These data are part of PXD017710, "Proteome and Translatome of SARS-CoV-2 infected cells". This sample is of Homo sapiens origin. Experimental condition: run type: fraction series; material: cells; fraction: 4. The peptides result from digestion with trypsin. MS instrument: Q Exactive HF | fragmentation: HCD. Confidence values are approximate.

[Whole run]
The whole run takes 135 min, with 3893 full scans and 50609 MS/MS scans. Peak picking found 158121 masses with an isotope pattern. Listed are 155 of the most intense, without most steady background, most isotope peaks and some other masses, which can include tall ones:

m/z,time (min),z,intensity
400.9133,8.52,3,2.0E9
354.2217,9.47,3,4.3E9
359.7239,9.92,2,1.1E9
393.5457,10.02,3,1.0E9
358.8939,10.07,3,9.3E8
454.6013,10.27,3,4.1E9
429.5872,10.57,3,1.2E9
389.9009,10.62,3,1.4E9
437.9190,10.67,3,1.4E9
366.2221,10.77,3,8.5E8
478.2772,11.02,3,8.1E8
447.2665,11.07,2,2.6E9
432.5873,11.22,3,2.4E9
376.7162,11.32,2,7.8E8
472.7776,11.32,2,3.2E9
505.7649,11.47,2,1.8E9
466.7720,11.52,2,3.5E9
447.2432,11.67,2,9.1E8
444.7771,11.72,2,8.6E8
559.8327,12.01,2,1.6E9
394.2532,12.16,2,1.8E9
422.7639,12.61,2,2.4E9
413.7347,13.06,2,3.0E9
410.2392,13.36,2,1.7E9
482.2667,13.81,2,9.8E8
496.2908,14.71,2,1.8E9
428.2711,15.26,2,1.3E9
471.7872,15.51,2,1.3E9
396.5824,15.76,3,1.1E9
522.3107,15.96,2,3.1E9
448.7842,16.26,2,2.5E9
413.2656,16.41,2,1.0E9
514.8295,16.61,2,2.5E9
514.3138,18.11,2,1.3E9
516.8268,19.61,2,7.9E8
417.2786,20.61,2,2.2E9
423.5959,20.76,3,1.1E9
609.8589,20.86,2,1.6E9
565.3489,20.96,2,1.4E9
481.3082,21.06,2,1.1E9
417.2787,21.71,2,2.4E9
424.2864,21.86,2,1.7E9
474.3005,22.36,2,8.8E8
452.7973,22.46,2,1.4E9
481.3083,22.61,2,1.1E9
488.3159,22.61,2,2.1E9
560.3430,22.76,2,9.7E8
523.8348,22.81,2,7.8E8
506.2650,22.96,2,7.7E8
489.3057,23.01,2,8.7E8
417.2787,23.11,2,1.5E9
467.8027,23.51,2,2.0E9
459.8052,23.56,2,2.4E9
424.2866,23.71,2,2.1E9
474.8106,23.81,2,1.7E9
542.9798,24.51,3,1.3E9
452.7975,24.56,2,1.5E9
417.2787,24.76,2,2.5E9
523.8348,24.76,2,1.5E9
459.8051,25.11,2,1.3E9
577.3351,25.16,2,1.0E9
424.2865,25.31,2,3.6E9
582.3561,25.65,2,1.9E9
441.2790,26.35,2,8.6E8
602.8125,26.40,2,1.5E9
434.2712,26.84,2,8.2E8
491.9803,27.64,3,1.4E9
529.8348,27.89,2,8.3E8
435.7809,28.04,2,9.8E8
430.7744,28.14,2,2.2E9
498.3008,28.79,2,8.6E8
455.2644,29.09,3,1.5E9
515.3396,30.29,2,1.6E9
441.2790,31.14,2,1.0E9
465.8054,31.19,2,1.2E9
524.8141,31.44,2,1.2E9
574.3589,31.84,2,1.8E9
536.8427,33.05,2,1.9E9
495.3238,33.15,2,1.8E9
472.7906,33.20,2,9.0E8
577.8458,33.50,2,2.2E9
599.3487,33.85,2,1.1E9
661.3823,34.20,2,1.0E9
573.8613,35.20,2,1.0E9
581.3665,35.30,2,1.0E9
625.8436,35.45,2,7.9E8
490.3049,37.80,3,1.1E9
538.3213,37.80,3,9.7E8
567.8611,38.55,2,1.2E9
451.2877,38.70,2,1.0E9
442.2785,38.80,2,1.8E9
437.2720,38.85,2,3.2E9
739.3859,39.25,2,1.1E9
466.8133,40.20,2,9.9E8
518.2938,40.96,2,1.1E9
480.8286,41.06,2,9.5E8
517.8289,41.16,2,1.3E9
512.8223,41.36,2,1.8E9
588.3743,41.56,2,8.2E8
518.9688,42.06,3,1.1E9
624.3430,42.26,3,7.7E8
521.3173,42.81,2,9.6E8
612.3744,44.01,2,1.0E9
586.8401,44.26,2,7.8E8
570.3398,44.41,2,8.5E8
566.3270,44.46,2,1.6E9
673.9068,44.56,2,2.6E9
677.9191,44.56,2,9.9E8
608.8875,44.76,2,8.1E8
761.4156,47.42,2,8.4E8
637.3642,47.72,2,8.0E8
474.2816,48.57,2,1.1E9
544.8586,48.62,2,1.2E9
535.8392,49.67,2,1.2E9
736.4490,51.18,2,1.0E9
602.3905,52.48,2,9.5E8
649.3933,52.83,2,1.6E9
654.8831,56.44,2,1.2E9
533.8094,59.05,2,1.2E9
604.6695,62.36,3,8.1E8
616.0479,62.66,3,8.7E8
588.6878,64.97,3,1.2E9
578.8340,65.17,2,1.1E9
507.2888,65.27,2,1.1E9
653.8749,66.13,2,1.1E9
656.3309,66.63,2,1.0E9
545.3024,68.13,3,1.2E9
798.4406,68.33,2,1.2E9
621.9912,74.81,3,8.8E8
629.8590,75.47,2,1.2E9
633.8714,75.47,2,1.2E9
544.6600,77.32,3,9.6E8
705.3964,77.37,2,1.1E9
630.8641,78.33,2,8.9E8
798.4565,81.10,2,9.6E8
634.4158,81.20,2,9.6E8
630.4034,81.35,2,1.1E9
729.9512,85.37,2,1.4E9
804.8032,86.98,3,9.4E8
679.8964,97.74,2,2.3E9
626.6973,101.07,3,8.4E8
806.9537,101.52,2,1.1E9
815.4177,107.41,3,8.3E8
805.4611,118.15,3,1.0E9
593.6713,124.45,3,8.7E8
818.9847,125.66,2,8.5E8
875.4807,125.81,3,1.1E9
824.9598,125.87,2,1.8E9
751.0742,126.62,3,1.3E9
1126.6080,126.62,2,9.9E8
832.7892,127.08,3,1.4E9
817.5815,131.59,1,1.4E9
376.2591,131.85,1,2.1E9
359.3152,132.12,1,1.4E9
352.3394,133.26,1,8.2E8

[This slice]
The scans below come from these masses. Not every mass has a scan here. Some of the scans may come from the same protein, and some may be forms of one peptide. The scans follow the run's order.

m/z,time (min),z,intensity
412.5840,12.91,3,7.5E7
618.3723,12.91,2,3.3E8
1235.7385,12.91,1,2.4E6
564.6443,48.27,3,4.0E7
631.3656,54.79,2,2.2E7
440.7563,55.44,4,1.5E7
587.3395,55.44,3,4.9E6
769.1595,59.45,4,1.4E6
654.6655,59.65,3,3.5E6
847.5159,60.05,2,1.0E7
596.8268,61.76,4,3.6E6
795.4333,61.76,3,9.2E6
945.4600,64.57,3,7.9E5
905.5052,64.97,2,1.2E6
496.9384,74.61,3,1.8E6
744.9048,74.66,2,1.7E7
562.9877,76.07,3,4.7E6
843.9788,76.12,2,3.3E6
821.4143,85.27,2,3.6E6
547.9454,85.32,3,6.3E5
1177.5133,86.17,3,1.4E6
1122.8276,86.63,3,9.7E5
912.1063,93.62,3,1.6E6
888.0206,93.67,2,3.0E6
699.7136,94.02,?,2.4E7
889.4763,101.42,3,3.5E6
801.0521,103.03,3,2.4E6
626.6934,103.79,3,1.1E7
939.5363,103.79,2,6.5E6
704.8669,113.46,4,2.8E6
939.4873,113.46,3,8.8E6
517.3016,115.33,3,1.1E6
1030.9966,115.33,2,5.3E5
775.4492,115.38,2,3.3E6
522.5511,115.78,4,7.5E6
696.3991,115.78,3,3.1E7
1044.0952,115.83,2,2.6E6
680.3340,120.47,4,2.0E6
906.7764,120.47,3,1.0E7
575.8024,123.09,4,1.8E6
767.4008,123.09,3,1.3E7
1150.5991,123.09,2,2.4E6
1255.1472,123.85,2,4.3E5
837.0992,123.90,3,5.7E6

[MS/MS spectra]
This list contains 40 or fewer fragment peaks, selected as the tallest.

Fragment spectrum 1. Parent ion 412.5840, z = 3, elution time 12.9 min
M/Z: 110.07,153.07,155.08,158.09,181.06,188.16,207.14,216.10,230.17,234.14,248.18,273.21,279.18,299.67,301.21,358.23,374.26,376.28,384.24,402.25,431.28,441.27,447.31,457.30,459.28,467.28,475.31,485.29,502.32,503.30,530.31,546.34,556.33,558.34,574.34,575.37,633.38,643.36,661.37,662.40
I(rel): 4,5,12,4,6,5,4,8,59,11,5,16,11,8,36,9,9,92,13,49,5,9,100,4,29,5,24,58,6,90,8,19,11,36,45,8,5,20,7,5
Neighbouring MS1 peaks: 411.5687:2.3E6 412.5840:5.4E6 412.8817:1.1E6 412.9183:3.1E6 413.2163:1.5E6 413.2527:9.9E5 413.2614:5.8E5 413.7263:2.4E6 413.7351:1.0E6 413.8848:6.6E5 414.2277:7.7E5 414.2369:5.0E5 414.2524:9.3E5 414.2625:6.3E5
Top candidate: [+229.1629]-ATTASQAK[+229.1629], probability 0.99
What each peak is: 216.10 is int(SQ), 230.17 is whole tag, 273.21 is a1, 301.21 is b1, 374.26 is a2, 376.28 is y1, 384.24 is b2-H2O, 402.25 is b2, 447.31 is y2, 475.31 is a3, 485.29 is b3-H2O, 503.30 is b3, 546.34 is a4, 556.33 is b4-H2O, 558.34 is y3-NH3, 574.34 is b4, 575.37 is y3, 633.38 is a5, 643.36 is b5-H2O, 661.37 is b5, 662.40 is y4

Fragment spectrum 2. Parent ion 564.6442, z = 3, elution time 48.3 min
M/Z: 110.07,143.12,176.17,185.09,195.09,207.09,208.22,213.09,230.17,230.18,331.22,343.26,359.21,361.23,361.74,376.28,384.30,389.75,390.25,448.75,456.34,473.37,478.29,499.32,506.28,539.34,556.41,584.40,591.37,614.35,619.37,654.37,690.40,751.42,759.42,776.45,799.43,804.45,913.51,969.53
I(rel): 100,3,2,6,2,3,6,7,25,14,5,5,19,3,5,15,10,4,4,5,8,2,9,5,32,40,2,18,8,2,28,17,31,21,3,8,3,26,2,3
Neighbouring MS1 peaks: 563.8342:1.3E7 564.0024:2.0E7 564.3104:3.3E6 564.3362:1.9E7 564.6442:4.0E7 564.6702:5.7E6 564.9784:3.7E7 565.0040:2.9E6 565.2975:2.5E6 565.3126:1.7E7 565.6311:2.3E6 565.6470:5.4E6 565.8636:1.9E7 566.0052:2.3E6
Top candidate: [+229.1629]-EFIANHPDYK[+229.1629], probability 0.99
What each peak is: 110.07 is imm H, 185.09 is int(PD-CO), 213.09 is int(PD), 230.17 is whole tag, 331.22 is a1, 359.21 is b1, 376.28 is y1, 478.29 is a2, 506.28 is b2, 539.34 is y2, 591.37 is a3, 619.37 is b3, 654.37 is y3, 690.40 is b4, 751.42 is y4, 776.45 is a5, 804.45 is b5

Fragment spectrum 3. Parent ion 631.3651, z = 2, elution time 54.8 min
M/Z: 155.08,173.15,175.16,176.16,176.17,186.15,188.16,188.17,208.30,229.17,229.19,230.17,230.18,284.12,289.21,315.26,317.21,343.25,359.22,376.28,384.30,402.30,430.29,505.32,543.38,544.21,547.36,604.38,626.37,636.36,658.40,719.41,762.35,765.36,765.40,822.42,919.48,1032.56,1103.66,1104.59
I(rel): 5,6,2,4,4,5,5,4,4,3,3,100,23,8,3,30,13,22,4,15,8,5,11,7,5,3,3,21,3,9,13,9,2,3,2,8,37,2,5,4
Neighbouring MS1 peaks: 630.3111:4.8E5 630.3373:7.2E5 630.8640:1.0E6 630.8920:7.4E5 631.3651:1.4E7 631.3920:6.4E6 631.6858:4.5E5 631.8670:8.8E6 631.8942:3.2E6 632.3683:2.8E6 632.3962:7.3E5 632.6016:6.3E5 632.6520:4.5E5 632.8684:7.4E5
Top candidate: [+229.1629]-LPGEMEK[+229.1629], probability 0.99
What each peak is: 230.17 is whole tag, 284.12 is int(PGE), 315.26 is a1, 343.25 is b1, 376.28 is y1, 505.32 is y2, 544.21 is int(PGEME), 626.37 is b4, 636.36 is y3, 765.40 is y4, 822.42 is y5, 919.48 is y6

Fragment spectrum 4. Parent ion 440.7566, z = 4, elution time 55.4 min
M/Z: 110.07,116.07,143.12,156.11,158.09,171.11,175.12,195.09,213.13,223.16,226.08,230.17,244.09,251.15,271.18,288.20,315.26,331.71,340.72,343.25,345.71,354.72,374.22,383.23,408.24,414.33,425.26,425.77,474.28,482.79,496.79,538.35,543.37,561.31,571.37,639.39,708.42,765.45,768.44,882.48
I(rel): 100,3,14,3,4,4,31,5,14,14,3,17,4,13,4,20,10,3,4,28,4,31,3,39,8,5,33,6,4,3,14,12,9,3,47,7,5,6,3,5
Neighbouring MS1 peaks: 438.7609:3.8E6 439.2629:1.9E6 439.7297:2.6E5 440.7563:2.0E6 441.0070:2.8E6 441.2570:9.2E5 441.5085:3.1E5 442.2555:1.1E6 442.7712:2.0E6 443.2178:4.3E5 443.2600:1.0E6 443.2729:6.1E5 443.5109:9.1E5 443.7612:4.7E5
Top candidate: [+229.1629]-LVEHGLNETIHIR, probability 0.99
What each peak is: 110.07 is imm H, 143.12 is int(GL-CO), 158.09 is y1-NH3, 171.11 is int(GL), 175.12 is y1, 195.09 is int(HG), 213.13 is y3++, 223.16 is int(IH-CO), 226.08 is int(NE-H2O), 230.17 is whole tag, 244.09 is int(NE), 251.15 is int(IH), 271.18 is y2-NH3, 288.20 is y2, 315.26 is a1, 343.25 is b1, 345.71 is b4-H2O++, 354.72 is b4++, 374.22 is b5-H2O++, 383.23 is b5++, 408.24 is y3-NH3, 414.33 is a2, 425.26 is y3, 496.79 is b7++, 538.35 is y4, 543.37 is a3, 561.31 is b8++, 571.37 is b3, 639.39 is y5, 708.42 is b4, 765.45 is b5, 768.44 is y6, 882.48 is y7

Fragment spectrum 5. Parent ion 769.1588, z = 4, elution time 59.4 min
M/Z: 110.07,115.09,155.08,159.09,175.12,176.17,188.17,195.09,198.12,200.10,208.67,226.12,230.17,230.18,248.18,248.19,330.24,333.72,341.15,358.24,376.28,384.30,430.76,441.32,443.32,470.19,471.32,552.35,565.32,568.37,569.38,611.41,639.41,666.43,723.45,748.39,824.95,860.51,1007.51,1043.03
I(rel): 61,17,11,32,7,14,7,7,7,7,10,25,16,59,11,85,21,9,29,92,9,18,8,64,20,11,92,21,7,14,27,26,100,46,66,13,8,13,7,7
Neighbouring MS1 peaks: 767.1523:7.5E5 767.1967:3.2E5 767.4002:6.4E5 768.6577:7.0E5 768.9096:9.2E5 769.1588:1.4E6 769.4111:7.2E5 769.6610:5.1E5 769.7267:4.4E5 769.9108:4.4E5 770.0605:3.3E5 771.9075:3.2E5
Top candidate: unknown

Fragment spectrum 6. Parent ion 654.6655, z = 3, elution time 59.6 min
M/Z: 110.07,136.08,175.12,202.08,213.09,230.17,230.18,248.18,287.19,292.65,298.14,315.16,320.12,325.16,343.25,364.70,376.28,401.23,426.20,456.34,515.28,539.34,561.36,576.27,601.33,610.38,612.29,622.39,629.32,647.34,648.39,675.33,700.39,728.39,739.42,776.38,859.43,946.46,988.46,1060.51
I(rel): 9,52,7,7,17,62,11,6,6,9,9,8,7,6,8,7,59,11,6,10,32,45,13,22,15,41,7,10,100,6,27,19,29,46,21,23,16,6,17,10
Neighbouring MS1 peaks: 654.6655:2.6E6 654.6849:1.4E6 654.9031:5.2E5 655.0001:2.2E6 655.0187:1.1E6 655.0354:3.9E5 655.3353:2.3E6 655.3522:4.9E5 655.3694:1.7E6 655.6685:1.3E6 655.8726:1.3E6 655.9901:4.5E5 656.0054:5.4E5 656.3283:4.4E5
Top candidate: [+229.1629]-GNNNVMSNYEAYK[+229.1629], probability 0.99
What each peak is: 136.08 is imm Y, 202.08 is int(SN), 230.17 is whole tag, 287.19 is b1, 376.28 is y1, 401.23 is b2, 515.28 is b3, 539.34 is y2, 601.33 is a4, 610.38 is y3, 612.29 is b4-NH3, 629.32 is b4, 700.39 is a5, 728.39 is b5, 739.42 is y4, 859.43 is b6, 946.46 is b7, 1060.51 is b8

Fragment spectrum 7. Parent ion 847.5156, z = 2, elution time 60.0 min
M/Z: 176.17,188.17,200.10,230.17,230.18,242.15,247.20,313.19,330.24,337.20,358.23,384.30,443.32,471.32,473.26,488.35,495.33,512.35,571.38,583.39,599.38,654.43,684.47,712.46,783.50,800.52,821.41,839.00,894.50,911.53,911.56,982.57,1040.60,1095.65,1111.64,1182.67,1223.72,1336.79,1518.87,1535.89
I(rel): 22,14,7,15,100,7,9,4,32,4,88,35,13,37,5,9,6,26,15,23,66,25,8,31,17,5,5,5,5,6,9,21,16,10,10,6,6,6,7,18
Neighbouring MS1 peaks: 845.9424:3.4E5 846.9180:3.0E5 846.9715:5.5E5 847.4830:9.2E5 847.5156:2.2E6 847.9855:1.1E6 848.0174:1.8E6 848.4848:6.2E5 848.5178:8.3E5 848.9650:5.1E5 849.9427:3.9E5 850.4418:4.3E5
Top candidate: unknown

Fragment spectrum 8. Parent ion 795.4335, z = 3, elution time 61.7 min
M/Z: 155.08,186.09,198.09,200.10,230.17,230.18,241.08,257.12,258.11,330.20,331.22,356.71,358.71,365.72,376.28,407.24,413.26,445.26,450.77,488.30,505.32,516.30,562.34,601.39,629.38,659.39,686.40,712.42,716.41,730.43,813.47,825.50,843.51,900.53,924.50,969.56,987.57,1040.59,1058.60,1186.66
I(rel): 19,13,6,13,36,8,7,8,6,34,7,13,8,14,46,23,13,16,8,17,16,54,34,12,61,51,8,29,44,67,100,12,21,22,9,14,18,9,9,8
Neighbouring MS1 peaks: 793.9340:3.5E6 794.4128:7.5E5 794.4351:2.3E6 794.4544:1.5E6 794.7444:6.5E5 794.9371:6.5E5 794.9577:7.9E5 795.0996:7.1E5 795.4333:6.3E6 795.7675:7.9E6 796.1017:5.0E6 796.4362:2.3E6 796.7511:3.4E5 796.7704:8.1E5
Top candidate: [+229.1629]-TNAITLGSAQAGQEPGPGEK[+229.1629], probability 0.99
What each peak is: 155.08 is int(PG), 186.09 is int(NA), 200.10 is int(AQ), 230.17 is whole tag, 257.12 is int(QAG), 258.11 is int(QE), 330.20 is y4++, 331.22 is b1, 358.71 is y5++, 376.28 is y1, 407.24 is y6++, 445.26 is b2, 488.30 is a3, 505.32 is y2, 516.30 is b3, 562.34 is y3, 601.39 is a4, 629.38 is b4, 659.39 is y4, 712.42 is b5-H2O, 716.41 is y5, 730.43 is b5, 813.47 is y6, 825.50 is b6-H2O, 843.51 is b6, 900.53 is b7, 924.50 is y7-H2O, 969.56 is b8-H2O, 987.57 is b8, 1040.59 is b9-H2O, 1058.60 is b9, 1186.66 is b10

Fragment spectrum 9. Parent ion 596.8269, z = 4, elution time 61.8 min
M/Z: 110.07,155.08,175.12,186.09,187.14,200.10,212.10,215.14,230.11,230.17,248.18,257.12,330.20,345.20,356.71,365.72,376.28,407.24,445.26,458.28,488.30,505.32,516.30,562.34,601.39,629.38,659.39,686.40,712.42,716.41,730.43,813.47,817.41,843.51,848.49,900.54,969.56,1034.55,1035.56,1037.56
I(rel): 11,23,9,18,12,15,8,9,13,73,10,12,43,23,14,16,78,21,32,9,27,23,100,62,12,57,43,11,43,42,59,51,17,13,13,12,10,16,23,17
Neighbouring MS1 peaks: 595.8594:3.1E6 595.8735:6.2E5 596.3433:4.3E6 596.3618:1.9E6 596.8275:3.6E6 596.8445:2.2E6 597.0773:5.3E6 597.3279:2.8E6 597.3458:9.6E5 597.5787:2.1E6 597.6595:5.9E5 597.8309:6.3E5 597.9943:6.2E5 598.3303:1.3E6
Same neutral mass as scan 8, at another charge and at about the same time. The peaks in common include that scan's y1, y2, y3, y4, y4++, y5, y6 and y6++.
Top candidate: [+229.1629]-TNAITLGSAQAGQEPGPGEK[+229.1629], probability 0.99
What each peak is: 155.08 is int(PG), 186.09 is int(NA), 187.14 is int(IT-CO), 200.10 is int(AQ), 212.10 is int(GPG), 215.14 is int(IT), 230.17 is whole tag, 257.12 is int(QAG), 330.20 is y4++, 376.28 is y1, 407.24 is y6++, 445.26 is b2, 488.30 is a3, 505.32 is y2, 516.30 is b3, 562.34 is y3, 601.39 is a4, 629.38 is b4, 659.39 is y4, 712.42 is b5-H2O, 716.41 is y5, 730.43 is b5, 813.47 is y6, 843.51 is b6, 900.54 is b7, 969.56 is b8-H2O

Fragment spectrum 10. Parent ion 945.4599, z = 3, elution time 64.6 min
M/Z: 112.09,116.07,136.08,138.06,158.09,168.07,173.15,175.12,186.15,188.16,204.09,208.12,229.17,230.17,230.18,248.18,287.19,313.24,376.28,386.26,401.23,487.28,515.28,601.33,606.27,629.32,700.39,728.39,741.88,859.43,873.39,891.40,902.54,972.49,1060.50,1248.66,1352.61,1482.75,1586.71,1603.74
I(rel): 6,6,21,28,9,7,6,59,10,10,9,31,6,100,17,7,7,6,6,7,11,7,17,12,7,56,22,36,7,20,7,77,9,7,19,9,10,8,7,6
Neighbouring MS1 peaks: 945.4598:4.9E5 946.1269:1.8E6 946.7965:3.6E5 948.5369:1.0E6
Compared with scan 6, the neutral mass is about 872.38 Da heavier. Recurring here: that scan's b1, b2, b3, b4, b5, b6 and b8. Moved by the same mass: that scan's y1 to 1248.66 (y10 here), y3 to 1482.75 (y12 here).
Top candidate: [+229.1629]-GNNNVMSNYEAYK[+229.1629]PSTGAMGDR, probability 0.99
What each peak is: 112.09 is imm R-NH3, 136.08 is imm Y, 158.09 is y1-NH3, 175.12 is y1, 230.17 is whole tag, 287.19 is b1, 401.23 is b2, 487.28 is a3, 515.28 is b3, 601.33 is a4, 606.27 is y6, 629.32 is b4, 700.39 is a5, 728.39 is b5, 741.88 is y12++, 859.43 is b6, 873.39 is y9-H2O, 891.40 is y9, 972.49 is b13++, 1060.50 is b8, 1248.66 is y10, 1352.61 is b10, 1482.75 is y12, 1586.71 is b12

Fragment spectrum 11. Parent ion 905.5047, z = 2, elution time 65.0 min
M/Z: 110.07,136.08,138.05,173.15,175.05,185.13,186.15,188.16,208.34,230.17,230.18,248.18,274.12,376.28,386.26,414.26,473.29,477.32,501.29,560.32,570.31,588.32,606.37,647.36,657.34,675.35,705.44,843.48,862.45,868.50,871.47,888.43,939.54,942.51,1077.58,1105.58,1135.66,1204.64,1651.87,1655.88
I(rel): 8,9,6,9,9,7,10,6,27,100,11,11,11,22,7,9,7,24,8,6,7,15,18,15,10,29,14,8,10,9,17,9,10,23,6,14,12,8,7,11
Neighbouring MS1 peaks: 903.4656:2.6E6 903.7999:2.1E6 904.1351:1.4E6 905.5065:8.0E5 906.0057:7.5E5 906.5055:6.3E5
Top candidate: [+229.1629]-PSSSSPVAYVETK[+229.1629], probability 0.99
What each peak is: 136.08 is imm Y, 230.17 is whole tag, 376.28 is y1, 386.26 is a2, 414.26 is b2, 473.29 is a3, 477.32 is y2, 501.29 is b3, 560.32 is a4, 570.31 is b4-H2O, 588.32 is b4, 606.37 is y3, 647.36 is a5, 657.34 is b5-H2O, 675.35 is b5, 705.44 is y4, 843.48 is a7, 868.50 is y5, 871.47 is b7, 939.54 is y6, 942.51 is b8, 1077.58 is a9, 1105.58 is b9, 1135.66 is y8, 1204.64 is b10

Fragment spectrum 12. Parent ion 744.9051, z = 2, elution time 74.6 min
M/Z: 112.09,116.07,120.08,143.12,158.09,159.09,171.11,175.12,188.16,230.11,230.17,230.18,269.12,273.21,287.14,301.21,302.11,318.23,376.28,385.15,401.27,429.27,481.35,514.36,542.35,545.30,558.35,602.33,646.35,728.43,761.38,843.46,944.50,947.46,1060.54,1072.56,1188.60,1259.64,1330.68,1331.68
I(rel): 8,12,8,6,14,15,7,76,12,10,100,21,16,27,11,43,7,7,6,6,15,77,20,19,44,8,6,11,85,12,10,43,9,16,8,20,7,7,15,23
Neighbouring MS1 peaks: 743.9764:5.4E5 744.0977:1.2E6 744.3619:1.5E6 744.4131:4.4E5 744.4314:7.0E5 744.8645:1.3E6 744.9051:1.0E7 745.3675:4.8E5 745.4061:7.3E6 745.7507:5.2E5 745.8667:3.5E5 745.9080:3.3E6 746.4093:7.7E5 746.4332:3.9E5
Top candidate: [+229.1629]-AQIWDTAGLER, probability 0.99
What each peak is: 112.09 is imm R-NH3, 143.12 is int(GL-CO), 158.09 is y1-NH3, 159.09 is imm W, 171.11 is int(GL), 175.12 is y1, 230.11 is int(TAG), 230.17 is whole tag, 273.21 is a1, 287.14 is y2-NH3, 301.21 is b1, 302.11 is int(WD), 401.27 is a2, 429.27 is b2, 514.36 is a3, 542.35 is b3, 545.30 is y5, 646.35 is y6, 728.43 is b4, 761.38 is y7, 843.46 is b5, 944.50 is b6, 947.46 is y8, 1060.54 is y9, 1072.56 is b8, 1188.60 is y10

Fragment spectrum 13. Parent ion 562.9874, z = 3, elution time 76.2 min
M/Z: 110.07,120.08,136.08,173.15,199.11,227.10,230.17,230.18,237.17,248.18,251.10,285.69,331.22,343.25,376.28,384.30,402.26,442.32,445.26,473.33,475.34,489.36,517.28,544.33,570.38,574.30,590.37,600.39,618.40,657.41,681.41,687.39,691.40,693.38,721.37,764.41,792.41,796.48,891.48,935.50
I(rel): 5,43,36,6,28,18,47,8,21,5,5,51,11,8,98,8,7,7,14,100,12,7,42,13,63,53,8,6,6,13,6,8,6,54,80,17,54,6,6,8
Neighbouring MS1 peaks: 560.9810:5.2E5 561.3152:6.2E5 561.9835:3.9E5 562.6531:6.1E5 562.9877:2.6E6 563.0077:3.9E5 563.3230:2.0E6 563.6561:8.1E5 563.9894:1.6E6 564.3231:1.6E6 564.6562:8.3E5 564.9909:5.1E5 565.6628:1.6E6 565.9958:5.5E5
Top candidate: [+229.1629]-TADGFAVPEPPK[+229.1629], probability 0.99
What each peak is: 120.08 is imm F, 199.11 is int(PE-CO), 227.10 is int(PE), 230.17 is whole tag, 237.17 is y2++, 285.69 is y3++, 331.22 is b1, 376.28 is y1, 402.26 is b2, 473.33 is y2, 517.28 is b3, 570.38 is y3, 574.30 is b4, 681.41 is y4-H2O, 693.38 is a5, 721.37 is b5, 764.41 is a6, 792.41 is b6, 796.48 is y5, 891.48 is b7

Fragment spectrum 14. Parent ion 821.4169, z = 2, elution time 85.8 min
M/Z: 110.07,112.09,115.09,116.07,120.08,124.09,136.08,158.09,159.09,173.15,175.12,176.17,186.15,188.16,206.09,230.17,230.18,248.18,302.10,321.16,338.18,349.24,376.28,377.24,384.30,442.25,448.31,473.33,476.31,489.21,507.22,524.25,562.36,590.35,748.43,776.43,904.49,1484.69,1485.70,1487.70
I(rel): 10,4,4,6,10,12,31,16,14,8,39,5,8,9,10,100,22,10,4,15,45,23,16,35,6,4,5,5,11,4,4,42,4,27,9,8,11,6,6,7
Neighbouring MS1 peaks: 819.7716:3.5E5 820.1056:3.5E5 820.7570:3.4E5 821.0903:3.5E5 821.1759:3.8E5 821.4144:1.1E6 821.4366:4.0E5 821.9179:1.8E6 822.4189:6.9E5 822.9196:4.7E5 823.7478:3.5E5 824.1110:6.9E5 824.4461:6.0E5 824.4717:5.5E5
Top candidate: [+229.1629]-FVNWQVDGEYR, probability 0.99
What each peak is: 112.09 is imm R-NH3, 120.08 is imm F, 136.08 is imm Y, 158.09 is y1-NH3, 159.09 is imm W, 175.12 is y1, 230.17 is whole tag, 302.10 is int(DGE), 321.16 is y2-NH3, 338.18 is y2, 349.24 is a1, 377.24 is b1, 448.31 is a2, 476.31 is b2, 507.22 is y4-NH3, 524.25 is y4, 562.36 is a3, 590.35 is b3, 748.43 is a4, 776.43 is b4, 904.49 is b5

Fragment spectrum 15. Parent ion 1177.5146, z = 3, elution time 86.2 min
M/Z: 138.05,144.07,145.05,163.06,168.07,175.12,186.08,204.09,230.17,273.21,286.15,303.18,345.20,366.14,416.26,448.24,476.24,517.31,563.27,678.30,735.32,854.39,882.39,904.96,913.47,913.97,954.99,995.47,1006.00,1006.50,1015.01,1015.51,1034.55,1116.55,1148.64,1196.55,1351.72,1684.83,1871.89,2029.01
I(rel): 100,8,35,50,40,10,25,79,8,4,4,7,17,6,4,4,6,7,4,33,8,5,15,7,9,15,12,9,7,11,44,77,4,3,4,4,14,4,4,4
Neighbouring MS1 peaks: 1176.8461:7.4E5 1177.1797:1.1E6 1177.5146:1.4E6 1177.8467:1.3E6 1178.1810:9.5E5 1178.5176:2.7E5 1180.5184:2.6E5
Top candidate: [+229.1629]-DMSDGFISN[+1702.5813]LTIQR via the M+2 peak, probability 0.90
What each peak is: 138.05 is HexNAc fragment, 144.07 is HexNAc fragment, 168.07 is HexNAc-2H2O, 175.12 is y1, 186.08 is HexNAc-H2O, 204.09 is HexNAc, 230.17 is whole tag, 286.15 is y2-NH3, 303.18 is y2, 345.20 is b1, 366.14 is HexHexNAc, 416.26 is y3, 448.24 is a2, 476.24 is b2, 517.31 is y4, 563.27 is b3, 678.30 is b4, 735.32 is b5, 854.39 is a6, 882.39 is b6, 913.47 is Y0++, 913.97 is Y0++ isotope, 995.47 is b7, 1015.01 is Y1++, 1015.51 is Y1++ isotope, 1116.55 is Y2++, 1148.64 is y10, 1196.55 is b9, 2029.01 is Y1

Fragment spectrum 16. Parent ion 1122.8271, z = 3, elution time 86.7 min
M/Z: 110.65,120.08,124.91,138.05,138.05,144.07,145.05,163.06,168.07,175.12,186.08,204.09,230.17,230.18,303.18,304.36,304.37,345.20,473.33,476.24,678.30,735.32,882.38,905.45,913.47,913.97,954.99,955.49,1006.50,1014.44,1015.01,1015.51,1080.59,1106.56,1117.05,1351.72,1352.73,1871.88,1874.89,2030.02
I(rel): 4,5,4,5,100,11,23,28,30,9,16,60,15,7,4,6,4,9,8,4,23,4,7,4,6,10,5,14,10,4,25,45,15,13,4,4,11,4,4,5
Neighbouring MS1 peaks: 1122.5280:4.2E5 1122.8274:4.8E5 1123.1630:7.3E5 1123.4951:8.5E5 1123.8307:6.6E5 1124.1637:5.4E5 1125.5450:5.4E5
Top candidate: [+229.1629]-DMSDGFISN[+1540.5285]LTIQR, probability 0.90
What each peak is: 120.08 is imm F, 138.05 is HexNAc fragment, 144.07 is HexNAc fragment, 168.07 is HexNAc-2H2O, 175.12 is y1, 186.08 is HexNAc-H2O, 204.09 is HexNAc, 230.17 is whole tag, 303.18 is y2, 345.20 is b1, 476.24 is b2, 678.30 is b4, 735.32 is b5, 882.38 is b6, 913.47 is Y0++, 913.97 is Y0++ isotope, 1015.01 is Y1++, 1015.51 is Y1++ isotope

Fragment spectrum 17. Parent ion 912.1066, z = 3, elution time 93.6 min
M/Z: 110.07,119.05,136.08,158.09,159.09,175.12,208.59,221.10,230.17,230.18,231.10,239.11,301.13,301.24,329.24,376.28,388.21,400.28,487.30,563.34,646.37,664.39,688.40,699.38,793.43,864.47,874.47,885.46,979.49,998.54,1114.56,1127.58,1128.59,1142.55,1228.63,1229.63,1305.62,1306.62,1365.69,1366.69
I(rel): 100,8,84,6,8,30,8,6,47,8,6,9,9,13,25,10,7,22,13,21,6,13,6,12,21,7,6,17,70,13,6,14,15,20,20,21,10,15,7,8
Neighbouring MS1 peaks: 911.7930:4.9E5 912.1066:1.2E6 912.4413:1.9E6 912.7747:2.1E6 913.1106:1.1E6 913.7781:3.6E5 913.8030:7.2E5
Top candidate: [+229.1629]-VAYTEADYYHTELWM[+15.9949]EQALR, probability 0.99
What each peak is: 110.07 is imm H, 136.08 is imm Y, 158.09 is y1-NH3, 159.09 is imm W, 175.12 is y1, 221.10 is int(HT-H2O), 230.17 is whole tag, 231.10 is int(TE), 239.11 is int(HT), 301.13 is int(YH), 301.24 is a1, 329.24 is b1, 400.28 is b2, 487.30 is y4, 563.34 is b3, 646.37 is b4-H2O, 664.39 is b4, 699.38 is y6-CH4SO, 793.43 is b5, 864.47 is b6, 885.46 is y7-CH4SO, 979.49 is b7, 998.54 is y8-CH4SO, 1114.56 is a8, 1127.58 is y9-CH4SO, 1128.59 is y9-CH4SO isotope, 1142.55 is b8, 1228.63 is y10-CH4SO, 1229.63 is y10-CH4SO isotope, 1305.62 is b9, 1306.62 is b9 isotope, 1365.69 is y11-CH4SO, 1366.69 is y11-CH4SO isotope

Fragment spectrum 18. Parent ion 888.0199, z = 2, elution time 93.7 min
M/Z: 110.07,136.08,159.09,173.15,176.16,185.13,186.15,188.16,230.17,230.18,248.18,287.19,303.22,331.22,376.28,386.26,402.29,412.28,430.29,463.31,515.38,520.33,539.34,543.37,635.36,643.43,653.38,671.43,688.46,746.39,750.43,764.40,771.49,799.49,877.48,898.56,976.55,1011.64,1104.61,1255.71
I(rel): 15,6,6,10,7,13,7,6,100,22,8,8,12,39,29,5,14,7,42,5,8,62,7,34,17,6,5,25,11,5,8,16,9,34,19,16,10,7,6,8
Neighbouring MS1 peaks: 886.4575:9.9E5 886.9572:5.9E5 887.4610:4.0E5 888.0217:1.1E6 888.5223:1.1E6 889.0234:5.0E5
Top candidate: [+229.1629]-TVLQQVIEDGSK[+229.1629], probability 0.99
What each peak is: 230.17 is whole tag, 303.22 is a1, 331.22 is b1, 376.28 is y1, 402.29 is a2, 412.28 is b2-H2O, 430.29 is b2, 463.31 is y2, 515.38 is a3, 520.33 is y3, 543.37 is b3, 635.36 is y4, 643.43 is a4, 671.43 is b4, 746.39 is y5-H2O, 764.40 is y5, 771.49 is a5, 799.49 is b5, 877.48 is y6, 898.56 is b6, 976.55 is y7, 1011.64 is b7, 1104.61 is y8, 1255.71 is b9

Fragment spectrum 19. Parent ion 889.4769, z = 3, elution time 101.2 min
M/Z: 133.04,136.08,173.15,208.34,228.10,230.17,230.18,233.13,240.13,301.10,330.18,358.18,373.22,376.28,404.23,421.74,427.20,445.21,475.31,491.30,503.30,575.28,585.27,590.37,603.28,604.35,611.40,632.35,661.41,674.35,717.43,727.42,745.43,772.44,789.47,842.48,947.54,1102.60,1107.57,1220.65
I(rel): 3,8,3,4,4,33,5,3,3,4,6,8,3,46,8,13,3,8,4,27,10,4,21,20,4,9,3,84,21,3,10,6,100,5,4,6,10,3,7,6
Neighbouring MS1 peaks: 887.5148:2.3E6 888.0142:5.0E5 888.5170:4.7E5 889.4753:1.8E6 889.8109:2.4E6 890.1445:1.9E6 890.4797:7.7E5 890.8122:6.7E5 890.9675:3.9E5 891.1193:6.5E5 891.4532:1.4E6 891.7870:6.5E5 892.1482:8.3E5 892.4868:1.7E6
Top candidate: [+229.1629]-SSVELPPYSGTVLC[+57.0215]GTQAVDK[+229.1629], probability 0.99
What each peak is: 133.04 is imm C(cam), 136.08 is imm Y, 230.17 is whole tag, 358.18 is int(PPY), 376.28 is y1, 404.23 is b2, 445.21 is int(PPYS), 475.31 is a3, 491.30 is y2, 503.30 is b3, 590.37 is y3, 603.28 is int(PPYSGT), 604.35 is a4, 632.35 is b4, 661.41 is y4, 717.43 is a5, 727.42 is b5-H2O, 745.43 is b5, 772.44 is y5-NH3, 789.47 is y5, 842.48 is b6, 947.54 is y7, 1102.60 is b8, 1107.57 is y8, 1220.65 is y9

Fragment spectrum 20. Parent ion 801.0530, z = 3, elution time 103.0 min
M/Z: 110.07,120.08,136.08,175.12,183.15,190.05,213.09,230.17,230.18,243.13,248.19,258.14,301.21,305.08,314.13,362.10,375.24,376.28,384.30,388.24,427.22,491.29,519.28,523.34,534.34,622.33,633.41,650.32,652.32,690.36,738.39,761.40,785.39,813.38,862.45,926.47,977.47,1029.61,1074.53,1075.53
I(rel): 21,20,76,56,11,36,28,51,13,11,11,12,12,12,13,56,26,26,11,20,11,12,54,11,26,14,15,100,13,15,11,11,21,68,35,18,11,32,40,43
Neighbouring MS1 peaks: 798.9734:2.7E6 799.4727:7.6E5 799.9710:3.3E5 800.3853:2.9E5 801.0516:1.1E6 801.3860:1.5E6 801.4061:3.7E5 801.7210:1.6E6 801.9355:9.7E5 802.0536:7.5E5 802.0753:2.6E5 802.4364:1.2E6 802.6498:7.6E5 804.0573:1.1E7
Top candidate: [+229.1629]-ASMMYLENGTPDTAAMALER, probability 0.99
What each peak is: 136.08 is imm Y, 175.12 is y1, 213.09 is int(PD), 230.17 is whole tag, 243.13 is int(LE), 301.21 is b1, 314.13 is int(TPD), 388.24 is b2, 491.29 is a3, 519.28 is b3, 622.33 is a4, 650.32 is b4, 690.36 is y6, 761.40 is y7, 785.39 is a5, 813.38 is b5, 862.45 is y8, 926.47 is b6, 977.47 is y9, 1074.53 is y10, 1075.53 is y10 isotope

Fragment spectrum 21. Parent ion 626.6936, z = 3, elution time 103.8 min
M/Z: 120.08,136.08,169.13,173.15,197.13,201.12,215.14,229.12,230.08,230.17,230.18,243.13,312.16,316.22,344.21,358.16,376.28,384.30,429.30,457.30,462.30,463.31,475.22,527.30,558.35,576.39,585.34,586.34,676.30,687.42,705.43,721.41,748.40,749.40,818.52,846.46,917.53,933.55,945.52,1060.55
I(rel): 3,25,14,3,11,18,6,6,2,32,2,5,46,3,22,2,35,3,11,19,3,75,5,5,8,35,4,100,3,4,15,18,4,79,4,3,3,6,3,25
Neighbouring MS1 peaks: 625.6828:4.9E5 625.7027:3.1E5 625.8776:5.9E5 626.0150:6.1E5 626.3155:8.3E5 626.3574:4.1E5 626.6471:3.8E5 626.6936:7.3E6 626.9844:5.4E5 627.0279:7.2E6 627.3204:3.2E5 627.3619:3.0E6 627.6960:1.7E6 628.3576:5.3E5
Top candidate: [+229.1629]-NIEYPVDLEISK[+229.1629], probability 0.99
What each peak is: 136.08 is imm Y, 169.13 is int(PV-CO), 197.13 is int(PV), 201.12 is int(IS), 215.14 is int(IE-CO), 229.12 is int(DL), 230.17 is whole tag, 243.13 is int(IE), 312.16 is int(PVD), 316.22 is a1, 344.21 is b1, 358.16 is int(DLE), 376.28 is y1, 429.30 is a2, 457.30 is b2, 463.31 is y2, 475.22 is int(YPVD), 558.35 is a3, 576.39 is y3, 586.34 is b3, 687.42 is y4-H2O, 705.43 is y4, 721.41 is a4, 749.40 is b4, 818.52 is y5, 846.46 is b5, 917.53 is a6, 933.55 is y6, 945.52 is b6, 1060.55 is b7

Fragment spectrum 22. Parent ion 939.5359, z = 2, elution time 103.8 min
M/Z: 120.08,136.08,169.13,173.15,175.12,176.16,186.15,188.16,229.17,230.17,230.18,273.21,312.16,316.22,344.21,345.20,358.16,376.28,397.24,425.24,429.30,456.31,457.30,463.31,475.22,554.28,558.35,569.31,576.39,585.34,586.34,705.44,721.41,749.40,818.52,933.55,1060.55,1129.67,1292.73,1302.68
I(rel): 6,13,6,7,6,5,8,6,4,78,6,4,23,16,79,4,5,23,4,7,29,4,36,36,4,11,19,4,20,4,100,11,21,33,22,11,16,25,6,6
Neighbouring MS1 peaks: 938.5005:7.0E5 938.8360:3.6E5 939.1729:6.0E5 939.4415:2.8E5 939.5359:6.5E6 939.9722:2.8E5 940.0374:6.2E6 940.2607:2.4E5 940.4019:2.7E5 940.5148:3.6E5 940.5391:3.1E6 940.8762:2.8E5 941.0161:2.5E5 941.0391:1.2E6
Same neutral mass as scan 21, at another charge and at about the same time. The peaks in common include that scan's b4, b7, y1, y2, y3, y4, y5 and y6.
Top candidate: [+229.1629]-NIEYPVDLEISK[+229.1629], probability 0.99
What each peak is: 136.08 is imm Y, 230.17 is whole tag, 312.16 is int(PVD), 316.22 is a1, 344.21 is b1, 358.16 is int(DLE), 376.28 is y1, 425.24 is int(PVDL), 429.30 is a2, 457.30 is b2, 463.31 is y2, 475.22 is int(YPVD), 554.28 is int(PVDLE), 558.35 is a3, 569.31 is b3-NH3, 576.39 is y3, 586.34 is b3, 705.44 is y4, 721.41 is a4, 749.40 is b4, 818.52 is y5, 933.55 is y6, 1060.55 is b7, 1129.67 is y8, 1292.73 is y9, 1302.68 is b9

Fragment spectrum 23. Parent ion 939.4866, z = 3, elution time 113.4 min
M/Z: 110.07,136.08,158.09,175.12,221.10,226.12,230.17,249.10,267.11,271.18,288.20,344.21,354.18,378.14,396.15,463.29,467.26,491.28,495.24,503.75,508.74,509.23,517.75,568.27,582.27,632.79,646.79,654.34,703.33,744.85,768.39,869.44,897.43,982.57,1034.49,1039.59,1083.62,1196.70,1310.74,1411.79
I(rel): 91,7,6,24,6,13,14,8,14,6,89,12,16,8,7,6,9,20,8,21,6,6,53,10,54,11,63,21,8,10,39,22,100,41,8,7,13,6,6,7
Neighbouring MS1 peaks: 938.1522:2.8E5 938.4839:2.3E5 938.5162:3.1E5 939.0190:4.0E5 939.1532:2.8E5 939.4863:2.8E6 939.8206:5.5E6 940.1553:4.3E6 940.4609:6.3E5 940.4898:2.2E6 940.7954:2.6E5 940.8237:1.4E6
Top candidate: [+229.1629]-NFYNEHEEITNLTPQQLIDLR, probability 0.99
What each peak is: 110.07 is imm H, 136.08 is imm Y, 158.09 is y1-NH3, 175.12 is y1, 226.12 is int(PQ), 230.17 is whole tag, 249.10 is int(EH-H2O), 267.11 is int(EH), 271.18 is y2-NH3, 288.20 is y2, 344.21 is b1, 354.18 is int(PQQ), 378.14 is int(EHE-H2O), 396.15 is int(EHE), 463.29 is a2, 467.26 is int(PQQL), 491.28 is b2, 508.74 is b6-H2O++, 509.23 is b6-NH3++, 517.75 is b6++, 582.27 is b7++, 646.79 is b8++, 654.34 is b3, 703.33 is b9++, 744.85 is b10-H2O++, 768.39 is b4, 869.44 is a5, 897.43 is b5, 982.57 is y8, 1034.49 is b6, 1083.62 is y9, 1196.70 is y10, 1310.74 is y11, 1411.79 is y12

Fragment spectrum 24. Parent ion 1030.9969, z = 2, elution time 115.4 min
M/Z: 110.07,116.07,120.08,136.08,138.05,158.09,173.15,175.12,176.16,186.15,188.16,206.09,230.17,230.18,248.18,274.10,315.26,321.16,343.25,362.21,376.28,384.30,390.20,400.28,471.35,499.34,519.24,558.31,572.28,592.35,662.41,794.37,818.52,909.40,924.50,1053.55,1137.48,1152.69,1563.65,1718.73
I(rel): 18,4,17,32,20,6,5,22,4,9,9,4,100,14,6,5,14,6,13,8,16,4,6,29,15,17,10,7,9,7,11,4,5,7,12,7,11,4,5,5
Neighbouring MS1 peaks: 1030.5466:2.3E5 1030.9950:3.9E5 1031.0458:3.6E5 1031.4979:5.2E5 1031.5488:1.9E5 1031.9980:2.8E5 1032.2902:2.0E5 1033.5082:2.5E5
Top candidate: [+229.1629]-LGVYFDEYSGESFYR, probability 0.99
What each peak is: 120.08 is imm F, 136.08 is imm Y, 158.09 is y1-NH3, 175.12 is y1, 230.17 is whole tag, 274.10 is int(SGE), 315.26 is a1, 321.16 is y2-NH3, 343.25 is b1, 400.28 is b2, 471.35 is a3, 499.34 is b3, 572.28 is y4, 662.41 is b4, 924.50 is b6, 1053.55 is b7, 1137.48 is y9, 1718.73 is y14

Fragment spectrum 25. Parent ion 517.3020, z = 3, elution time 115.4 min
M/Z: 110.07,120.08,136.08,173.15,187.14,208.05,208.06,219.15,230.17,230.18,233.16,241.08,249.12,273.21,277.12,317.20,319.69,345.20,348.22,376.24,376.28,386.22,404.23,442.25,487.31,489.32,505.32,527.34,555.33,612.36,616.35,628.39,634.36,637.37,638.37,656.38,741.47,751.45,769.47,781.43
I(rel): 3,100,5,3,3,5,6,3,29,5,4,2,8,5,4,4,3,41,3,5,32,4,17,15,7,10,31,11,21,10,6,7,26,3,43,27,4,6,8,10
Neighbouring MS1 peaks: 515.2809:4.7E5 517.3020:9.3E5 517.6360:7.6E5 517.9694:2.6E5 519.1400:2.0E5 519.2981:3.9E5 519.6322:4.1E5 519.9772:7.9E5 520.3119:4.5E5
Top candidate: [+229.1629]-DPLTLFEEK[+229.1629], probability 0.99
What each peak is: 120.08 is imm F, 230.17 is whole tag, 249.12 is int(FE-CO), 277.12 is int(FE), 317.20 is a1, 345.20 is b1, 376.28 is y1, 442.25 is b2, 487.31 is y2-H2O, 505.32 is y2, 527.34 is a3, 555.33 is b3, 616.35 is y3-H2O, 628.39 is a4, 634.36 is y3, 638.37 is b4-H2O, 656.38 is b4, 741.47 is a5, 751.45 is b5-H2O, 769.47 is b5, 781.43 is y4

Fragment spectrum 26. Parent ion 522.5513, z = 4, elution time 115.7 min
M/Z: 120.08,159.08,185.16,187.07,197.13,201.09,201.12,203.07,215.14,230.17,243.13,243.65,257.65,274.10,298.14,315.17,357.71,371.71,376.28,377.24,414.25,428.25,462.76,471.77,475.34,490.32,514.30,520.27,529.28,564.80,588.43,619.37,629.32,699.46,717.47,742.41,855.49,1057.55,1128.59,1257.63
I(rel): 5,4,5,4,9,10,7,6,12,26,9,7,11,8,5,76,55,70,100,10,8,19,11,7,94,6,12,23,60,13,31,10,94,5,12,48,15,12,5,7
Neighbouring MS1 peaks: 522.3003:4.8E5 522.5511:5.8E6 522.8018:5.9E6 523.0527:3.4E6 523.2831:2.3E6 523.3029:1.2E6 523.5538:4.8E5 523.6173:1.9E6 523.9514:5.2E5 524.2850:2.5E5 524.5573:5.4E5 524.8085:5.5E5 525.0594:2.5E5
Top candidate: [+229.1629]-FHDIISDAEIEIVK[+229.1629], probability 0.99
What each peak is: 120.08 is imm F, 159.08 is int(DA-CO), 187.07 is int(DA), 201.09 is int(AE), 201.12 is int(IS), 203.07 is int(SD), 215.14 is int(EI-CO), 230.17 is whole tag, 243.13 is int(EI), 257.65 is b2++, 274.10 is int(SDA), 315.17 is b3++, 371.71 is b4++, 376.28 is y1, 377.24 is b1, 428.25 is b5++, 462.76 is b6-H2O++, 471.77 is b6++, 475.34 is y2, 514.30 is b2, 520.27 is b7-H2O++, 529.28 is b7++, 564.80 is b8++, 588.43 is y3, 629.32 is b3, 699.46 is y4-H2O, 717.47 is y4, 742.41 is b4, 855.49 is b5, 1057.55 is b7, 1128.59 is b8, 1257.63 is b9

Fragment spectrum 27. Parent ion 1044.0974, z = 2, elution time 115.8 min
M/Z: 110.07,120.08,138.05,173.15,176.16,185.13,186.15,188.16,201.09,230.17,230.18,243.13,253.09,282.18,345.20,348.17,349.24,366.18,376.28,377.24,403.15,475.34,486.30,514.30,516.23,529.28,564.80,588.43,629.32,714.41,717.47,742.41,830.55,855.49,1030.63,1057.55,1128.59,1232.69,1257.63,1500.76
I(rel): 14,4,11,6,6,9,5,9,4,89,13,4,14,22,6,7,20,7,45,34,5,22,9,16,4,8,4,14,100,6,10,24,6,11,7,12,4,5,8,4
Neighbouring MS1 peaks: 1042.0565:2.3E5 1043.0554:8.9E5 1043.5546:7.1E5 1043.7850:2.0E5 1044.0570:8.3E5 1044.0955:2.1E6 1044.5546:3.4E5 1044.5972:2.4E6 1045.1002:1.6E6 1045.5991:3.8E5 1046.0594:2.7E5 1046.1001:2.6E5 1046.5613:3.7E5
Same neutral mass as scan 26, in a different charge state and at about the same time. Shared peaks include scan 26's b7++, b8, b8++, b9, y1, y2, y3 and y4.
Top candidate: [+229.1629]-FHDIISDAEIEIVK[+229.1629], probability 0.99
What each peak is: 110.07 is imm H, 120.08 is imm F, 201.09 is int(AE), 230.17 is whole tag, 243.13 is int(EI), 253.09 is int(HD), 349.24 is a1, 366.18 is int(HDI), 376.28 is y1, 377.24 is b1, 403.15 is int(SDAE), 475.34 is y2, 486.30 is a2, 514.30 is b2, 529.28 is b7++, 564.80 is b8++, 588.43 is y3, 629.32 is b3, 714.41 is a4, 717.47 is y4, 742.41 is b4, 830.55 is y5, 855.49 is b5, 1030.63 is y7, 1057.55 is b7, 1128.59 is b8, 1232.69 is y9, 1257.63 is b9

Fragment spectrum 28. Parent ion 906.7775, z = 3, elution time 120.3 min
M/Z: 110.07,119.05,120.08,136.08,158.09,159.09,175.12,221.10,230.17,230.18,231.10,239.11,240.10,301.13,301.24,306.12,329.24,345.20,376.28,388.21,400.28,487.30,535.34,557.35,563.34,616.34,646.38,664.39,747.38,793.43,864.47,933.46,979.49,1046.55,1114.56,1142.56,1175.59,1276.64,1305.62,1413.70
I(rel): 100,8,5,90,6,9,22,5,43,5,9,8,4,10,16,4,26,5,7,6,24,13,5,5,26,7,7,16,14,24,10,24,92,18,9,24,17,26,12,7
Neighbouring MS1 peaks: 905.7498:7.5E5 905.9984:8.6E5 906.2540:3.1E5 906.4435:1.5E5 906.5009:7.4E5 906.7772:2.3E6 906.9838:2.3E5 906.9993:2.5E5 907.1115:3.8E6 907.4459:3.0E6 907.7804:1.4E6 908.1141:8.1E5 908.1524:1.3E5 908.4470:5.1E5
Against scan 17, the neutral mass is about 15.99 Da lighter. Shared peaks include that scan's b4, b5, b6, b7, b8, b9, y1 and y4.
Top candidate: [+229.1629]-VAYTEADYYHTELWMEQALR, probability 0.99
What each peak is: 110.07 is imm H, 136.08 is imm Y, 158.09 is y1-NH3, 159.09 is imm W, 175.12 is y1, 221.10 is int(HT-H2O), 230.17 is whole tag, 231.10 is int(TE), 239.11 is int(HT), 301.13 is int(YH), 301.24 is a1, 329.24 is b1, 400.28 is b2, 487.30 is y4, 535.34 is a3, 563.34 is b3, 616.34 is y5, 646.38 is b4-H2O, 664.39 is b4, 747.38 is y6, 793.43 is b5, 864.47 is b6, 933.46 is y7, 979.49 is b7, 1046.55 is y8, 1114.56 is a8, 1142.56 is b8, 1175.59 is y9, 1276.64 is y10, 1305.62 is b9, 1413.70 is y11

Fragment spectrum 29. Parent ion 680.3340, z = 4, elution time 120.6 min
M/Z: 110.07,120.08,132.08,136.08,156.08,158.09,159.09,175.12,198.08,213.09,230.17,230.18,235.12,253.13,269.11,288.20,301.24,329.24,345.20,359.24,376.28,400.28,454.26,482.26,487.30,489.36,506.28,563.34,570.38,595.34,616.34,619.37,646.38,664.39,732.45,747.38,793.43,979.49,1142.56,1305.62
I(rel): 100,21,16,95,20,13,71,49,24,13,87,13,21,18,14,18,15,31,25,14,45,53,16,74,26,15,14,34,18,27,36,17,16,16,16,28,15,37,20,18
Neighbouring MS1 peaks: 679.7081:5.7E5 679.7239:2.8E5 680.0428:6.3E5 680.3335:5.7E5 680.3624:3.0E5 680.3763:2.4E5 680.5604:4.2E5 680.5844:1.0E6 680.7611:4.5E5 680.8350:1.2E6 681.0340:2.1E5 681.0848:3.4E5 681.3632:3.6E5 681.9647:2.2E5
Same neutral mass as scan 28, at another charge and at about the same time. Recurring here: scan 28's b5, b7, b8, b9, y1, y4, y5 and y6.
Top candidate: [+229.1629]-VAYTEADYYHTELWMEQALR, probability 0.99
What each peak is: 110.07 is imm H, 136.08 is imm Y, 158.09 is y1-NH3, 159.09 is imm W, 175.12 is y1, 230.17 is whole tag, 288.20 is y2, 301.24 is a1, 329.24 is b1, 359.24 is y3, 400.28 is b2, 487.30 is y4, 563.34 is b3, 616.34 is y5, 646.38 is b4-H2O, 664.39 is b4, 747.38 is y6, 793.43 is b5, 979.49 is b7, 1142.56 is b8, 1305.62 is b9

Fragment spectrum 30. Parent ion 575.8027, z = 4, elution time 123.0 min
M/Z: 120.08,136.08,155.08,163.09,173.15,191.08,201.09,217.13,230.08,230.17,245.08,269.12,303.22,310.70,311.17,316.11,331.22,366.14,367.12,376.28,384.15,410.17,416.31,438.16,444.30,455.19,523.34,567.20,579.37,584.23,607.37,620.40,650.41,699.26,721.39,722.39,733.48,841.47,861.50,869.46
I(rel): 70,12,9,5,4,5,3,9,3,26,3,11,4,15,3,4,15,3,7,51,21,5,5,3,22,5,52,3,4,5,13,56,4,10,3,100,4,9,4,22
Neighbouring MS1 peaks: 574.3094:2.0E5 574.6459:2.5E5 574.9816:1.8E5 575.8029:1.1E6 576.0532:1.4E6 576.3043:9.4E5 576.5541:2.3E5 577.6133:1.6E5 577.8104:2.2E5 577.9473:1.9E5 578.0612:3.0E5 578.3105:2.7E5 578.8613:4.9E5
Top candidate: [+229.1629]-TLYDFPGNDAEDLPFK[+229.1629], probability 0.99
What each peak is: 120.08 is imm F, 136.08 is imm Y, 155.08 is int(PG), 201.09 is int(AE), 230.08 is int(ND), 230.17 is whole tag, 245.08 is int(ED), 269.12 is int(PGN), 303.22 is a1, 310.70 is y3++, 316.11 is int(DAE), 331.22 is b1, 376.28 is y1, 384.15 is int(PGND), 416.31 is a2, 444.30 is b2, 455.19 is int(PGNDA), 523.34 is y2, 579.37 is a3, 584.23 is int(PGNDAE), 607.37 is b3, 620.40 is y3, 722.39 is b4, 733.48 is y4, 841.47 is a5, 869.46 is b5

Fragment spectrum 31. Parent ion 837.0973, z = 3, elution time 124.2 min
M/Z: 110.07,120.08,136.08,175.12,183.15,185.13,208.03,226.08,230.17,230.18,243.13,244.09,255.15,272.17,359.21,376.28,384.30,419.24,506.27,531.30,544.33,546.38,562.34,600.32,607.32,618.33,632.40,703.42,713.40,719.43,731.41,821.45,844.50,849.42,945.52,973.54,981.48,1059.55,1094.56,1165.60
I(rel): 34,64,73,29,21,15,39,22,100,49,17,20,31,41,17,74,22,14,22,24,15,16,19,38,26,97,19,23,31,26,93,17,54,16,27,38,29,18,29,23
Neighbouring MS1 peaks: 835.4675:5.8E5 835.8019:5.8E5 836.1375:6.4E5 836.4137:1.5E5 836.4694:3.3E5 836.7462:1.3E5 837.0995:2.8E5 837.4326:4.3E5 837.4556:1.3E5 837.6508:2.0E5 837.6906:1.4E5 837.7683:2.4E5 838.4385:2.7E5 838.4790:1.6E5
Top candidate: [+229.1629]-EATSILEENQALC[+57.0215]TITSFPR, probability 0.99
What each peak is: 120.08 is imm F, 175.12 is y1, 185.13 is int(AL), 226.08 is int(EN-H2O), 230.17 is whole tag, 243.13 is int(LE), 244.09 is int(EN), 255.15 is y2-NH3, 272.17 is y2, 359.21 is b1, 419.24 is y3, 506.27 is y4, 531.30 is b3, 600.32 is b4-H2O, 607.32 is y5, 618.33 is b4, 703.42 is a5, 713.40 is b5-H2O, 731.41 is b5, 821.45 is y7, 844.50 is b6, 973.54 is b7, 981.48 is y8, 1094.56 is y9, 1165.60 is y10

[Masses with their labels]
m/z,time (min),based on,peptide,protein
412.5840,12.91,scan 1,[+229.1629]-ATTASQAK[+229.1629],SERPINH1
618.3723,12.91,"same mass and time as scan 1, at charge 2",[+229.1629]-ATTASQAK[+229.1629],SERPINH1
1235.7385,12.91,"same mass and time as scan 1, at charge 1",[+229.1629]-ATTASQAK[+229.1629],SERPINH1
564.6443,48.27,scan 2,[+229.1629]-EFIANHPDYK[+229.1629],GCLC
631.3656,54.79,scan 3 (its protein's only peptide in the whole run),[+229.1629]-LPGEMEK[+229.1629],LYPLAL1 (rests on one peptide)
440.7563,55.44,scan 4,[+229.1629]-LVEHGLNETIHIR,NUP54
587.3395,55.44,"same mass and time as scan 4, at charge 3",[+229.1629]-LVEHGLNETIHIR,NUP54
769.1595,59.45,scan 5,not assigned,-
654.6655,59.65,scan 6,[+229.1629]-GNNNVMSNYEAYK[+229.1629],DDX42
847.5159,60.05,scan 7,not assigned,-
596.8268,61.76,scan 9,[+229.1629]-TNAITLGSAQAGQEPGPGEK[+229.1629],RAB25
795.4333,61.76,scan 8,[+229.1629]-TNAITLGSAQAGQEPGPGEK[+229.1629],RAB25
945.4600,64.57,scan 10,[+229.1629]-GNNNVMSNYEAYK[+229.1629]PSTGAMGDR,DDX42
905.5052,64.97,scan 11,[+229.1629]-PSSSSPVAYVETK[+229.1629],USP10
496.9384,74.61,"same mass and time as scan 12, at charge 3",[+229.1629]-AQIWDTAGLER,RAB25
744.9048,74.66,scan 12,[+229.1629]-AQIWDTAGLER,RAB25
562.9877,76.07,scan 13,[+229.1629]-TADGFAVPEPPK[+229.1629],DDX42
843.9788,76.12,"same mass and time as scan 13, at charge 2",[+229.1629]-TADGFAVPEPPK[+229.1629],DDX42
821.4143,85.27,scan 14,[+229.1629]-FVNWQVDGEYR,TOMM40
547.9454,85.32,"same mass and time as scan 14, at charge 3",[+229.1629]-FVNWQVDGEYR,TOMM40
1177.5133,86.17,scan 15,[+229.1629]-DMSDGFISN[+1702.5813]LTIQR via the M+2 peak,P4HA1
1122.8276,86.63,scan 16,[+229.1629]-DMSDGFISN[+1540.5285]LTIQR,P4HA1
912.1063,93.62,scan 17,[+229.1629]-VAYTEADYYHTELWM[+15.9949]EQALR,P4HA1
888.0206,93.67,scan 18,[+229.1629]-TVLQQVIEDGSK[+229.1629],RARS2
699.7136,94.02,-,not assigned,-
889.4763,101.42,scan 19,[+229.1629]-SSVELPPYSGTVLC[+57.0215]GTQAVDK[+229.1629],USP10
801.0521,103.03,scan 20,[+229.1629]-ASMMYLENGTPDTAAMALER,NAPG
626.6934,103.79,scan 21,[+229.1629]-NIEYPVDLEISK[+229.1629],USP10
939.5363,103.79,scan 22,[+229.1629]-NIEYPVDLEISK[+229.1629],USP10
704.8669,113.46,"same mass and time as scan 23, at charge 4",[+229.1629]-NFYNEHEEITNLTPQQLIDLR,DDX42
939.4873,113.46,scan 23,[+229.1629]-NFYNEHEEITNLTPQQLIDLR,DDX42
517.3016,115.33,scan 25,[+229.1629]-DPLTLFEEK[+229.1629],GCLC
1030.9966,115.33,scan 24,[+229.1629]-LGVYFDEYSGESFYR,RARS2
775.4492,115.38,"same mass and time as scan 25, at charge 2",[+229.1629]-DPLTLFEEK[+229.1629],GCLC
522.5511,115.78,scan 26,[+229.1629]-FHDIISDAEIEIVK[+229.1629],P4HA1
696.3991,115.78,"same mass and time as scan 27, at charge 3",[+229.1629]-FHDIISDAEIEIVK[+229.1629],P4HA1
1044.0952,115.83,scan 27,[+229.1629]-FHDIISDAEIEIVK[+229.1629],P4HA1
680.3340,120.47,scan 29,[+229.1629]-VAYTEADYYHTELWMEQALR,P4HA1
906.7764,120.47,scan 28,[+229.1629]-VAYTEADYYHTELWMEQALR,P4HA1
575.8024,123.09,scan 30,[+229.1629]-TLYDFPGNDAEDLPFK[+229.1629],CRKL
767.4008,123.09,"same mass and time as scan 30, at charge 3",[+229.1629]-TLYDFPGNDAEDLPFK[+229.1629],CRKL
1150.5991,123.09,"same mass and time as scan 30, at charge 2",[+229.1629]-TLYDFPGNDAEDLPFK[+229.1629],CRKL
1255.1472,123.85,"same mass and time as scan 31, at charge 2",[+229.1629]-EATSILEENQALC[+57.0215]TITSFPR,GCLC
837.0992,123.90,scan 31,[+229.1629]-EATSILEENQALC[+57.0215]TITSFPR,GCLC

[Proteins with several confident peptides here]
- Scans 2, 25 and 31: 3 peptides of Glutamate--cysteine ligase catalytic subunit (GCLC, P48506). These scans cover residues 130-149, 378-386 and 579-588 of its 637 residues.
- Scans 6, 10, 13 and 23: 4 peptides of ATP-dependent RNA helicase DDX42 (DDX42, Q86XP3). These scans cover residues 216-236, 674-695 and 919-930 of its 938 residues.
- Scans 8, 9 and 12: 2 peptides of Ras-related protein Rab-25 (RAB25, P57735). These scans cover residues 63-73 and 187-206 of its 213 residues.
- Scans 11, 19, 21 and 22: 3 peptides of Ubiquitin carboxyl-terminal hydrolase 10 (USP10, Q14694). These scans cover residues 27-47, 351-363 and 703-714 of its 798 residues.
- Scans 15, 16, 17, 26, 27, 28 and 29: 3 peptides of Prolyl 4-hydroxylase subunit alpha-1 (P4HA1, P13674). These scans cover residues 105-118, 173-192 and 340-353 of its 534 residues.
- Scans 18 and 24: 2 peptides of Probable arginine--tRNA ligase, mitochondrial (RARS2, Q5T160). These scans cover residues 100-111 and 259-273 of its 578 residues.